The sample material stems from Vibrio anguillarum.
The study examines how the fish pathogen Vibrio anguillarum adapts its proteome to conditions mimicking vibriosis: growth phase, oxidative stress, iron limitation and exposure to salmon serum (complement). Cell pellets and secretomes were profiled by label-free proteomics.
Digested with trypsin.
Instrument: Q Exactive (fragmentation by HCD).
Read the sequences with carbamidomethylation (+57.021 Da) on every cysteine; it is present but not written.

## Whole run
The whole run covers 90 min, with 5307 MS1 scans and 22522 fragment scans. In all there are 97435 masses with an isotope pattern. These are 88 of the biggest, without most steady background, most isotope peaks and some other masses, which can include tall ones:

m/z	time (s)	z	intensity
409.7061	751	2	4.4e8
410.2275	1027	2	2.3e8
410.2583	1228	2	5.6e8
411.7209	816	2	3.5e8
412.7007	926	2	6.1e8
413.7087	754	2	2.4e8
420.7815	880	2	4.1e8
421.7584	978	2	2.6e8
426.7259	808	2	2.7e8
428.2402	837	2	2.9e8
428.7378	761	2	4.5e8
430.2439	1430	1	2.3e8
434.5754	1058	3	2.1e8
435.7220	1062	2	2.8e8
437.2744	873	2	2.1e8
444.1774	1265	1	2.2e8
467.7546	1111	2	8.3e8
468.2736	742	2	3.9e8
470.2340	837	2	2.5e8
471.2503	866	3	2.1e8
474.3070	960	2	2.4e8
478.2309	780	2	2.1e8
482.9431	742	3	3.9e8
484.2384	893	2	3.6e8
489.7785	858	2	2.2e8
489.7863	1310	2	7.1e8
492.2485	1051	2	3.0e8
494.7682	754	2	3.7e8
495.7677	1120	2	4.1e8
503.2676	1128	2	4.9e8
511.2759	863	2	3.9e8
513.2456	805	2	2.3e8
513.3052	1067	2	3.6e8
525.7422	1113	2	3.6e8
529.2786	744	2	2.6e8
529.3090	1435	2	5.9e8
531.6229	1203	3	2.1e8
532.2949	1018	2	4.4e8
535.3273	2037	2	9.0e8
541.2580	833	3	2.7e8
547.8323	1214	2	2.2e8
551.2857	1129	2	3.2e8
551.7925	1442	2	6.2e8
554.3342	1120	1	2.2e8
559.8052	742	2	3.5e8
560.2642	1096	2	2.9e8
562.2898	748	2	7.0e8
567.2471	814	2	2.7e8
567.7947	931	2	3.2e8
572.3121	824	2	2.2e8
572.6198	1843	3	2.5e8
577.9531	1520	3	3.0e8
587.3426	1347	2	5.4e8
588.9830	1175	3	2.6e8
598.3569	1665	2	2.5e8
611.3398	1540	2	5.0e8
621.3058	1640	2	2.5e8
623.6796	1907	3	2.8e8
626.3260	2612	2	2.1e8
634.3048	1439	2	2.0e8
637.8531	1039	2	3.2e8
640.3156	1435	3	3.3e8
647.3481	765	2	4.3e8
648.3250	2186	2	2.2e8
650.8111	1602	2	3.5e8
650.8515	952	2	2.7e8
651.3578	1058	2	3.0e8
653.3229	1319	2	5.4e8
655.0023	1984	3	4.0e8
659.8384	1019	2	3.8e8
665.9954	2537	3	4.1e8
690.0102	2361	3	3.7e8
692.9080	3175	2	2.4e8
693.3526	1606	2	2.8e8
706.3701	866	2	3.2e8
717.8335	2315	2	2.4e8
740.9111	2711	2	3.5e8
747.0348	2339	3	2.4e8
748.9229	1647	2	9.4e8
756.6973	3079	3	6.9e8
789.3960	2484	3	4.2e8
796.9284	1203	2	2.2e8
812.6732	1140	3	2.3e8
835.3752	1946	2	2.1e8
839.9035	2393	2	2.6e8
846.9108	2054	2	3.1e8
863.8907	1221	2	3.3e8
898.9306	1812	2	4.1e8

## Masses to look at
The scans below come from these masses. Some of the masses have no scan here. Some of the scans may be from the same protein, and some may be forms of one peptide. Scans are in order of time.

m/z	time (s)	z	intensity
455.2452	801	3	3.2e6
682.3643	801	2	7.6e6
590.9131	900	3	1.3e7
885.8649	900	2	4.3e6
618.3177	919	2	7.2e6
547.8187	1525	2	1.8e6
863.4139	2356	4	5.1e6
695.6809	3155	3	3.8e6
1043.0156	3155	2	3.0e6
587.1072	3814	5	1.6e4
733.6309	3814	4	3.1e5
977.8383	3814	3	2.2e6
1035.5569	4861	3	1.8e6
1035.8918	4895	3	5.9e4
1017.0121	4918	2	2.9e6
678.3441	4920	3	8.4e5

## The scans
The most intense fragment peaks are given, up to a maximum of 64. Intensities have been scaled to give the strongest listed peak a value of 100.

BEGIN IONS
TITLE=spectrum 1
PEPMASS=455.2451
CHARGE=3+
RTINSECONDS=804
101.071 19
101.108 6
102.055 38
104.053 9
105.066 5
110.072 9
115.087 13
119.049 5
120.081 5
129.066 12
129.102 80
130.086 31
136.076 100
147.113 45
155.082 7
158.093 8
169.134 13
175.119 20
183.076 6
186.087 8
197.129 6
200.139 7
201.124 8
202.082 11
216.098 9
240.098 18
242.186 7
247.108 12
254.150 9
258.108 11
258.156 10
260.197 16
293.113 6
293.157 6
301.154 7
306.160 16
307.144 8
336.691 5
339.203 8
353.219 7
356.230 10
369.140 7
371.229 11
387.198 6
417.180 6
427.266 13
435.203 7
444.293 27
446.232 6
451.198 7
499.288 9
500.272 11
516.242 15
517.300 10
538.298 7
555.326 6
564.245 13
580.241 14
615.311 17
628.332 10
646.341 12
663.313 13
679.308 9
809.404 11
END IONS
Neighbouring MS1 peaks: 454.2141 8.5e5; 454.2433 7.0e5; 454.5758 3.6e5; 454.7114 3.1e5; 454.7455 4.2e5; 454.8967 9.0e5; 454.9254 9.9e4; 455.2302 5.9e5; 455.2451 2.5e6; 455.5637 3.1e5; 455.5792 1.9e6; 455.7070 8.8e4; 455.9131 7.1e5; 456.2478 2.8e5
Likeliest peptide: KLNAQYEQELK [very high]
Protein: DegT/DnrJ/EryC1/StrS family aminotransferase (orf41x4, O31015)
Ions assigned: 136.08 = imm(Y) | 129.10 = y1-H2O | 147.11 = y1 | 102.06 = imm(E) | 130.09 = y1-NH3 | 101.07 = imm(Q) | 260.20 = y2 | 427.27 = b4 | 646.34 = y5 | 371.23 = y3-H2O | 500.27 = y4-NH3 | 809.40 = y6 | 628.33 = y5-H2O | 517.30 = y4 | 356.23 = b3 | 499.29 = y4-H2O | 339.20 = b3-NH3 | 242.19 = b2 | 538.30 = b5-NH3 | 101.11 = a1 | 555.33 = b5

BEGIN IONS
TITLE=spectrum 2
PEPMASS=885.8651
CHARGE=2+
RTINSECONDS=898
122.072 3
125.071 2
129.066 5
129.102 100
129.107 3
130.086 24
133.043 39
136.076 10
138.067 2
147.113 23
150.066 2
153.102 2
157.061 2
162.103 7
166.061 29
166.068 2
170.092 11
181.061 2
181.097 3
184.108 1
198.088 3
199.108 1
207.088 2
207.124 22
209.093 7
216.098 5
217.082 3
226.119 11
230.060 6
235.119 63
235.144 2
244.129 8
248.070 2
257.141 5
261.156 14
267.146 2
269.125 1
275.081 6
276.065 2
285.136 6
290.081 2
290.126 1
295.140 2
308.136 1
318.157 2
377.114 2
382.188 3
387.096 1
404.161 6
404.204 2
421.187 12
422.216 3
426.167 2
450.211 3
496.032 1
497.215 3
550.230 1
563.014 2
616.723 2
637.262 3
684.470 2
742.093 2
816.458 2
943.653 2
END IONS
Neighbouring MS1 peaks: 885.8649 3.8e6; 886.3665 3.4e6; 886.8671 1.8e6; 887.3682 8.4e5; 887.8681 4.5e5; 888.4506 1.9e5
Likeliest peptide: GGTPHFDYVCSECNK [very high]
Protein: 6,7-dimethyl-8-ribityllumazine synthase (ribE, A0A191W5V5)
Ions assigned: 129.10 = y1-H2O | 133.04 = imm(C(cam)) | 130.09 = y1-NH3 | 147.11 = y1 | 261.16 = y2 | 421.19 = y3 | 136.08 = imm(Y) | 244.13 = y2-NH3 | 404.16 = y3-NH3 | 216.10 = b3 | 450.21 = b5 | 422.22 = a5 | 497.22 = internal PHFD | 382.19 = internal PHF | 198.09 = b3-H2O | 637.26 = y5 | 377.11 = internal CSE | 426.17 = internal FDY | 295.14 = b4-H2O | 550.23 = y4

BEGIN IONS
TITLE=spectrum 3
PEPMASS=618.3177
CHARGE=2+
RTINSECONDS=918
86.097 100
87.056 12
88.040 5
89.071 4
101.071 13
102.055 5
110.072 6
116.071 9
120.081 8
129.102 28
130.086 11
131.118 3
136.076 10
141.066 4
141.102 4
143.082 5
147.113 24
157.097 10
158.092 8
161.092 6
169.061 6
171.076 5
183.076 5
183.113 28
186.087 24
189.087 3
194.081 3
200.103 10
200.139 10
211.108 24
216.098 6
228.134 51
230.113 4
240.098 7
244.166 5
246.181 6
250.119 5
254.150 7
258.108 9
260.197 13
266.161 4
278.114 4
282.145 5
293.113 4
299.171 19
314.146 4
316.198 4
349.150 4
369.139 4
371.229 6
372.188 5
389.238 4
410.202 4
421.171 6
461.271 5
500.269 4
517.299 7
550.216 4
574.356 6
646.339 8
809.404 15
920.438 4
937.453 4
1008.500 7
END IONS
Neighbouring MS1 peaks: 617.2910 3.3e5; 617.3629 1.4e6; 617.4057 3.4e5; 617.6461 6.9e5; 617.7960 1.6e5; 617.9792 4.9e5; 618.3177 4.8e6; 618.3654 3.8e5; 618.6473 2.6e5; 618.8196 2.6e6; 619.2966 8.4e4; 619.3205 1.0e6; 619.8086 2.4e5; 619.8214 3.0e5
Against scan 1, the neutral mass is about 128.09 Da lighter. Shared peaks include scan 1's y1, y2, y4, y5 and y6. Moved by the same mass: scan 1's b3 to 228.13 (b2 here), b4 to 299.17 (b3 here).
Likeliest peptide: LNAQYEQELK [very high]
Protein: DegT/DnrJ/EryC1/StrS family aminotransferase (orf41x4, O31015)
Ions assigned: 86.10 = imm(L/I) | 228.13 = b2 | 129.10 = y1-H2O | 211.11 = b2-NH3 | 147.11 = y1 | 186.09 = internal NA | 299.17 = b3 | 809.40 = y6 | 101.07 = imm(Q) | 260.20 = y2 | 87.06 = imm(N) | 130.09 = y1-NH3 | 200.14 = a2 | 200.10 = internal AQ | 136.08 = imm(Y) | 258.11 = internal EQ | 646.34 = y5 | 158.09 = internal NA-CO | 1008.50 = y8 | 517.30 = y4 | 240.10 = internal EQ-H2O | 371.23 = y3-H2O | 421.17 = internal QYE | 102.06 = imm(E) | 282.15 = b3-NH3 | 920.44 = y7-NH3 | 389.24 = y3 | 500.27 = y4-NH3 | 550.22 = internal YEQE | 293.11 = internal YE | 230.11 = internal EQ-CO | 410.20 = b4-NH3 | 314.15 = internal NAQ

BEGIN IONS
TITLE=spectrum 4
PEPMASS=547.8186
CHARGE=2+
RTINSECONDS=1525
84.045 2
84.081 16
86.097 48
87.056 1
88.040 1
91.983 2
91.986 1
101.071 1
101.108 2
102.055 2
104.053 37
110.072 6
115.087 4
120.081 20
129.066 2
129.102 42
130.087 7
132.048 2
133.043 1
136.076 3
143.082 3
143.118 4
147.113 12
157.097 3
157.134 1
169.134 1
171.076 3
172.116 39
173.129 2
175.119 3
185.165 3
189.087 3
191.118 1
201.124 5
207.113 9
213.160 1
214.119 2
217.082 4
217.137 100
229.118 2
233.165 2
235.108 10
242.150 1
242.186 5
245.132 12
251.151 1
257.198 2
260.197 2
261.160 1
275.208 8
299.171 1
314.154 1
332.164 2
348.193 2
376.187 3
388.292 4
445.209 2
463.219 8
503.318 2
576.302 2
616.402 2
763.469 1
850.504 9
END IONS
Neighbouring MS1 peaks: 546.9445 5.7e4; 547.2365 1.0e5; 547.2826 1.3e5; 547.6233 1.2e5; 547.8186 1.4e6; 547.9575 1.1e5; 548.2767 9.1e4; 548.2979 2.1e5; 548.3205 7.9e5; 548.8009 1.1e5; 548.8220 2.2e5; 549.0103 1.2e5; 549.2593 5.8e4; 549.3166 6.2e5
Likeliest peptide: MISFLDLKK [very high]
Protein: DegT/DnrJ/EryC1/StrS family aminotransferase (orf41x4, O31015)
Ions assigned: 217.14 = a2 | 86.10 = imm(L/I) | 129.10 = y1-H2O | 104.05 = imm(M) | 120.08 = imm(F) | 84.08 = imm(K-NH3) | 147.11 = y1 | 245.13 = b2 | 235.11 = internal SF | 850.50 = y7 | 207.11 = internal SF-CO | 275.21 = y2 | 463.22 = internal SFLD | 130.09 = y1-NH3 | 201.12 = internal IS | 242.19 = internal LK | 388.29 = y3 | 376.19 = internal FLD | 348.19 = internal ISF | 616.40 = y5 | 257.20 = y2-H2O | 332.16 = b3 | 229.12 = internal LD | 173.13 = internal IS-CO | 503.32 = y4 | 233.17 = internal FL-CO | 101.11 = imm(K) | 261.16 = internal FL | 314.15 = b3-H2O | 763.47 = y6 | 88.04 = imm(D)

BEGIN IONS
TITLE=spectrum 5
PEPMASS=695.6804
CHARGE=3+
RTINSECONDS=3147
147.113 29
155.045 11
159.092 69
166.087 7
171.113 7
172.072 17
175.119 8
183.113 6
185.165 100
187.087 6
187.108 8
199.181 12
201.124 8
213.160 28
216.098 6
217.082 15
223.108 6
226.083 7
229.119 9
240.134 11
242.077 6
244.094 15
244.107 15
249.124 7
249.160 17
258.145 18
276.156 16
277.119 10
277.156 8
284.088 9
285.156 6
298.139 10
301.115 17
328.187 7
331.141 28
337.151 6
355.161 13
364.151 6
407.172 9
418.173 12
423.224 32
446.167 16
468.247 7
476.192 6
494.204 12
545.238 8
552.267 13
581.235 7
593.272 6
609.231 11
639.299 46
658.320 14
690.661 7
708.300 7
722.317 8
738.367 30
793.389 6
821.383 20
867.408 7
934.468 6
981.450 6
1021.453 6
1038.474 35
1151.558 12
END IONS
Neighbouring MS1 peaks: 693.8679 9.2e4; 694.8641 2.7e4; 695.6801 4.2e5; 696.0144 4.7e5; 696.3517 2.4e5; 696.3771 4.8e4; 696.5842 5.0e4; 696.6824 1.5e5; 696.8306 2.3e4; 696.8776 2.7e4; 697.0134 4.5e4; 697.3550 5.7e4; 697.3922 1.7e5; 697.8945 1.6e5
Likeliest peptide: VIDSGWYILGNEVSEFEK [very high]
Protein: DegT/DnrJ/EryC1/StrS family aminotransferase (orf41x4, O31015)
Ions assigned: 185.17 = a2 | 159.09 = imm(W) | 639.30 = y5 | 1038.47 = y9 | 423.22 = y3 | 738.37 = y6 | 147.11 = y1 | 331.14 = internal SGW | 213.16 = b2 | 821.38 = b7 | 258.15 = y2-H2O | 301.12 = internal GNE | 172.07 = internal GN | 249.16 = internal YI-CO | 446.17 = internal DSGW | 276.16 = y2 | 244.09 = internal NE | 217.08 = internal SE | 244.11 = internal GW | 658.32 = b6 | 552.27 = y4 | 494.20 = internal SGWY | 1151.56 = y10 | 277.12 = internal EF | 407.17 = internal GWY | 229.12 = internal ID | 201.12 = internal ID-CO | 277.16 = internal YI | 187.11 = internal VS | 226.08 = internal NE-H2O | 249.12 = internal EF-CO | 328.19 = b3 | 171.11 = internal LG | 867.41 = y7 | 285.16 = internal LGN | 793.39 = a7 | 216.10 = internal NE-CO | 364.15 = internal SEF | 1021.45 = y9-NH3 | 981.45 = y8 | 934.47 = b8

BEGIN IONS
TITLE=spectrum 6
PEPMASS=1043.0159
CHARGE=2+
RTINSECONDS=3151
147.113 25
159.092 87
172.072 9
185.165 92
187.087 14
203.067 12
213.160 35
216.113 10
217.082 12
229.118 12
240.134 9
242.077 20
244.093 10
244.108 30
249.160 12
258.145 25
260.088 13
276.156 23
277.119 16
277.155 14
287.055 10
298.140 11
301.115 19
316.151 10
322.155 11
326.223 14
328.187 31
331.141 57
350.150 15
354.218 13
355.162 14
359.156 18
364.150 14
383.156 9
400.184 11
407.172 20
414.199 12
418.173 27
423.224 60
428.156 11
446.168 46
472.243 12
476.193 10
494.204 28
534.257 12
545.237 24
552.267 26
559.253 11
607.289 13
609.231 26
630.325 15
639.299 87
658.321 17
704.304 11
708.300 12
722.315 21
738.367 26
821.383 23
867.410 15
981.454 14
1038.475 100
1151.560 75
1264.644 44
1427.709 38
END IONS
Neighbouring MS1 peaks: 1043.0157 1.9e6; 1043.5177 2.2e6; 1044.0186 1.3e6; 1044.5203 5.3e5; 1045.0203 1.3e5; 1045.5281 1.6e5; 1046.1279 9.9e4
The same neutral mass as scan 5, in a different charge state and at about the same time. Recurring here: that scan's y3, y4, y5, y6, y7, y8, y9 and y10.
Likeliest peptide: VIDSGWYILGNEVSEFEK [very high]
Protein: DegT/DnrJ/EryC1/StrS family aminotransferase (orf41x4, O31015)
Ions assigned: 1038.48 = y9 | 185.17 = a2 | 639.30 = y5 | 159.09 = imm(W) | 1151.56 = y10 | 423.22 = y3 | 331.14 = internal SGW | 446.17 = internal DSGW | 1264.64 = y11 | 1427.71 = y12 | 213.16 = b2 | 328.19 = b3 | 244.11 = internal GW | 494.20 = internal SGWY | 552.27 = y4 | 738.37 = y6 | 147.11 = y1 | 258.15 = y2-H2O | 821.38 = b7 | 276.16 = y2 | 407.17 = internal GWY | 242.08 = internal DSG-H2O | 301.12 = internal GNE | 658.32 = b6 | 277.12 = internal EF | 350.15 = internal WY | 867.41 = y7 | 630.33 = a6 | 981.45 = y8 | 364.15 = internal SEF | 277.16 = internal YI | 260.09 = internal DSG | 414.20 = internal LGNE | 203.07 = internal DS | 229.12 = internal ID | 472.24 = b5 | 249.16 = internal YI-CO | 217.08 = internal SE | 534.26 = y4-H2O | 322.16 = internal WY-CO | 400.18 = internal GNEV | 298.14 = internal IDS-H2O | 216.11 = internal GW-CO | 316.15 = internal IDS | 244.09 = internal NE | 172.07 = internal GN

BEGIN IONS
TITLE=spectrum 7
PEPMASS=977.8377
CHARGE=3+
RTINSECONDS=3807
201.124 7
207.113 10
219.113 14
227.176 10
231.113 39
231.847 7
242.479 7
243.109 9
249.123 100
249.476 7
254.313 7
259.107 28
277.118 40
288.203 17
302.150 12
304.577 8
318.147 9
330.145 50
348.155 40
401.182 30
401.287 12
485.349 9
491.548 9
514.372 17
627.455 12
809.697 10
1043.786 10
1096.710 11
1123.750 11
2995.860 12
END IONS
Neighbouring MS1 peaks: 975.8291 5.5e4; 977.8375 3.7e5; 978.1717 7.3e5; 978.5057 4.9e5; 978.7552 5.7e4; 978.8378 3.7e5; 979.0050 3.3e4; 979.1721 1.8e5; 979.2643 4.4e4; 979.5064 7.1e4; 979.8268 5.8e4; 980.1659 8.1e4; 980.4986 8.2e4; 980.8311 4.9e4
Likeliest peptide: EFAAYCNVEHCLGVANGLDALILILR [high]
Protein: DegT/DnrJ/EryC1/StrS family aminotransferase (orf41x4, O31015)
Ions assigned: 249.12 = a2 | 330.15 = b3-H2O | 277.12 = b2 | 348.16 = b3 | 401.18 = b4-H2O | 259.11 = b2-H2O | 514.37 = y4 | 288.20 = y2 | 219.11 = internal FA | 627.46 = y5 | 401.29 = y3 | 1096.71 = y10 | 227.18 = internal LI | 243.11 = internal ANG

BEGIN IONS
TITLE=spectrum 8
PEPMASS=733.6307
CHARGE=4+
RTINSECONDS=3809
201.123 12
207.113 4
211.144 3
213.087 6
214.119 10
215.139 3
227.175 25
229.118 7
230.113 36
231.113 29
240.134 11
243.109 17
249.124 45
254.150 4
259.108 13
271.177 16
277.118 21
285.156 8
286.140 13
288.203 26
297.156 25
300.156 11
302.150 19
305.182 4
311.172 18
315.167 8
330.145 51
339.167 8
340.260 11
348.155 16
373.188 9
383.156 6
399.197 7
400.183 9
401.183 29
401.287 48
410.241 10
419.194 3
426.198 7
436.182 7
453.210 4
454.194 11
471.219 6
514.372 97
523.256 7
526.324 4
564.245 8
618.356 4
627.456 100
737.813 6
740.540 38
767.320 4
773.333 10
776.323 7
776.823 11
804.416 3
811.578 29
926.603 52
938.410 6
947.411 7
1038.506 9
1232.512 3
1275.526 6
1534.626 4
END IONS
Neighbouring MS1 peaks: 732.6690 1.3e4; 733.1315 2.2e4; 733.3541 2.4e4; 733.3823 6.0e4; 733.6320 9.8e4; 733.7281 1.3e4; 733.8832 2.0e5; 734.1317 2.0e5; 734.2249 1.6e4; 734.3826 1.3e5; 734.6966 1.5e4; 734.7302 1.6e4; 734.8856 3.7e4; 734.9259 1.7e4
The same neutral mass as scan 7, in a different charge state and at about the same time. The peaks in common include scan 7's b2, b3, y2, y3, y4 and y5.
Likeliest peptide: EFAAYCNVEHCLGVANGLDALILILR [high]
Protein: DegT/DnrJ/EryC1/StrS family aminotransferase (orf41x4, O31015)
Ions assigned: 627.46 = y5 | 514.37 = y4 | 926.60 = y8 | 330.15 = b3-H2O | 401.29 = y3 | 249.12 = a2 | 740.54 = y6 | 811.58 = y7 | 401.18 = b4-H2O | 288.20 = y2 | 227.18 = internal LI | 277.12 = b2 | 243.11 = internal ANG | 348.16 = b3 | 271.18 = y2-NH3 | 259.11 = b2-H2O | 286.14 = internal GLD | 201.12 = internal VE-CO | 340.26 = internal LIL | 776.82 = b13++ isotope | 300.16 = internal LDA | 214.12 = internal NV | 400.18 = internal NGLD | 564.25 = b5-H2O | 285.16 = internal VAN | 229.12 = internal VE | 776.32 = b13++ | 767.32 = b13-H2O++ | 419.19 = b4

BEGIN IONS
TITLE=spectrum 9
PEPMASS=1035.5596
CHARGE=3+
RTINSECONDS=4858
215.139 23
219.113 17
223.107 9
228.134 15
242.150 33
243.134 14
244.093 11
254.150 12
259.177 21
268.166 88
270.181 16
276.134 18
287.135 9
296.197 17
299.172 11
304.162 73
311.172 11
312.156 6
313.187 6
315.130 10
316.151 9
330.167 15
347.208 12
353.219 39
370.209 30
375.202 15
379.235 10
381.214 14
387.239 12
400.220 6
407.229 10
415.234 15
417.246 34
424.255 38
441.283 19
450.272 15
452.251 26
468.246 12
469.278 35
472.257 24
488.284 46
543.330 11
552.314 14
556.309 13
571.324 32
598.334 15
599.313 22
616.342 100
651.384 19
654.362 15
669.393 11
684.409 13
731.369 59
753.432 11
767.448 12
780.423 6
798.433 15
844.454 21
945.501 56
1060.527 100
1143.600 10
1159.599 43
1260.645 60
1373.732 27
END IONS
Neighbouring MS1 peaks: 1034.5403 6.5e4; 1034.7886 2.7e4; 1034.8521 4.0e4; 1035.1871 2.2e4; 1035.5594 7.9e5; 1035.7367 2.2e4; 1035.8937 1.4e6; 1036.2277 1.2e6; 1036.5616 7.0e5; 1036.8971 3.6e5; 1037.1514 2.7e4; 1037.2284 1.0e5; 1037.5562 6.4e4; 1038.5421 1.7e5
Likeliest peptide: GLAQVSLEYSLPVAFGVLTVDTIDQAIER [very high]
Protein: 6,7-dimethyl-8-ribityllumazine synthase (ribE, A0A191W5V5)
Ions assigned: 1060.53 = y9 | 616.34 = y5 | 268.17 = internal PVA | 304.16 = y2 | 1260.65 = y11 | 731.37 = y6 | 945.50 = y8 | 488.28 = y4 | 1159.60 = y10 | 469.28 = b5 | 417.25 = y3 | 242.15 = b3 | 571.32 = internal PVAFGV | 370.21 = b4 | 1373.73 = y12 | 452.25 = b5-NH3 | 472.26 = internal PVAFG | 215.14 = internal LT | 599.31 = y5-NH3 | 844.45 = y7 | 651.38 = b7-H2O | 441.28 = a5 | 276.13 = internal AFG | 219.11 = internal AF | 270.18 = internal GVL | 228.13 = internal QV | 415.23 = internal PVAF | 375.20 = internal VAFG | 598.33 = y5-H2O | 330.17 = internal SLE | 798.43 = b8 | 243.13 = internal LE | 556.31 = b6 | 299.17 = internal AQV | 669.39 = b7 | 244.09 = internal DQ | 315.13 = internal DQA | 1143.60 = b11-H2O | 287.14 = y2-NH3 | 316.15 = internal TVD | 312.16 = internal SLE-H2O | 313.19 = internal LAQ | 400.22 = y3-NH3 | 780.42 = b8-H2O

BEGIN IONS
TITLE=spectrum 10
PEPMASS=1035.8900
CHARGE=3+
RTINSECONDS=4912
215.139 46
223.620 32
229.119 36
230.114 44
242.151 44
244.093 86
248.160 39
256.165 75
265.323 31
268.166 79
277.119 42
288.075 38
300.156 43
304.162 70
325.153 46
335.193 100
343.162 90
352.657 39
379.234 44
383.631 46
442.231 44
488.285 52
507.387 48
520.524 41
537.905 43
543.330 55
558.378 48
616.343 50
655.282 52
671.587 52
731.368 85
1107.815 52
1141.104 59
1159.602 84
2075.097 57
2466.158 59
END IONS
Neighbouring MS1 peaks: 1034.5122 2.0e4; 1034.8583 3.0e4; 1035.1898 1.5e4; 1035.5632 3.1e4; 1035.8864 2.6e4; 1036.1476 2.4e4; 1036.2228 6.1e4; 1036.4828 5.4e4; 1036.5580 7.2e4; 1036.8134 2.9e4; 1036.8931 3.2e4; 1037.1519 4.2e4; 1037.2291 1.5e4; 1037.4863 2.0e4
Likeliest peptide: GLAQVSLEYSLPVAFGVLTVDTIDQAIER at M+1 [low]
Protein: 6,7-dimethyl-8-ribityllumazine synthase (ribE, A0A191W5V5), if the peptide is right
Ions assigned: 731.37 = y6 | 1159.60 = y10 | 268.17 = internal PVA | 304.16 = y2 | 488.29 = y4 | 616.34 = y5 | 442.23 = internal QAIE | 242.15 = b3

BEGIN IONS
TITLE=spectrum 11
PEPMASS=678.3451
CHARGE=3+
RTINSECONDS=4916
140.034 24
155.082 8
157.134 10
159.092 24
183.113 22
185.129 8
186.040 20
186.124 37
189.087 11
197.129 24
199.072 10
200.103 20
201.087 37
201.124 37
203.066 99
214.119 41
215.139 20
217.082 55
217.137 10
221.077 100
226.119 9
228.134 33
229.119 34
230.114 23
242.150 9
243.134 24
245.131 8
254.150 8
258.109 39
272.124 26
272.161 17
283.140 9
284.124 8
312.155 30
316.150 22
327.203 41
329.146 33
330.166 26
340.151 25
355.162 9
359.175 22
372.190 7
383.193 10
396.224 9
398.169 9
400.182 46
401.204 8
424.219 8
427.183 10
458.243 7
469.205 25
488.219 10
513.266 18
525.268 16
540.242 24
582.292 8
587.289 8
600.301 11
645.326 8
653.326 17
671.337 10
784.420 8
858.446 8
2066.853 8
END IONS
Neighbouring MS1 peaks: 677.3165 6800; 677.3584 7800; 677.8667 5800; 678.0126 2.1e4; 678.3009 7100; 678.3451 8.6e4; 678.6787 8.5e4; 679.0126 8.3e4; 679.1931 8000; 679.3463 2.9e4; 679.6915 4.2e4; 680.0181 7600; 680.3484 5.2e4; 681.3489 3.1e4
Likeliest peptide: GAEAALSALEMINVLSEIDS [high]
Protein: 6,7-dimethyl-8-ribityllumazine synthase (ribE, A0A191W5V5)
Ions assigned: 221.08 = y2 | 203.07 = y2-H2O | 400.18 = b5 | 327.20 = internal INV | 258.11 = b3 | 329.15 = b4 | 312.16 = internal LSE-H2O | 330.17 = internal LSE | 272.12 = internal AEA | 230.11 = a3 | 316.15 = y3-H2O | 359.18 = internal MIN | 513.27 = b6 | 272.16 = internal ALS | 653.33 = b8-H2O | 600.30 = b7 | 488.22 = internal EMIN | 671.34 = b8 | 582.29 = b7-H2O | 254.15 = internal ALS-H2O | 784.42 = b9 | 401.20 = internal SALE | 372.19 = a5 | 458.24 = internal MINV

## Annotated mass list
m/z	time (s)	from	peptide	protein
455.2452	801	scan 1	KLNAQYEQELK	orf41x4
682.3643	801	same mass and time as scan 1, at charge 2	KLNAQYEQELK	orf41x4
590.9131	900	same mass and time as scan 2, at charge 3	GGTPHFDYVCSECNK	ribE
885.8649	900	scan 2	GGTPHFDYVCSECNK	ribE
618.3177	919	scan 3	LNAQYEQELK	orf41x4
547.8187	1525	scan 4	MISFLDLKK	orf41x4
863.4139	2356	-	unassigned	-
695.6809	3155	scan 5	VIDSGWYILGNEVSEFEK	orf41x4
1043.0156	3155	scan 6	VIDSGWYILGNEVSEFEK	orf41x4
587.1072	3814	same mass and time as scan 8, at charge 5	EFAAYCNVEHCLGVANGLDALILILR	orf41x4
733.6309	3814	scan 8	EFAAYCNVEHCLGVANGLDALILILR	orf41x4
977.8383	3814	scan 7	EFAAYCNVEHCLGVANGLDALILILR	orf41x4
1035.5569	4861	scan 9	GLAQVSLEYSLPVAFGVLTVDTIDQAIER	ribE
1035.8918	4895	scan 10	GLAQVSLEYSLPVAFGVLTVDTIDQAIER at M+1 (uncertain)	ribE, if the peptide is right
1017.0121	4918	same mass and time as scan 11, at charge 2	GAEAALSALEMINVLSEIDS	ribE
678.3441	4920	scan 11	GAEAALSALEMINVLSEIDS	ribE

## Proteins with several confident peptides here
- Scans 1, 3, 4, 5, 6, 7 and 8: 5 peptides of DegT/DnrJ/EryC1/StrS family aminotransferase (orf41x4, O31015). These scans cover residues 1-19 and 25-68 of its 371 residues.
- Scans 2, 9 and 11: 3 peptides of 6,7-dimethyl-8-ribityllumazine synthase (ribE, A0A191W5V5). These scans cover residues 85-128 and 137-156 of its 156 residues. Scan 10 may belong here too.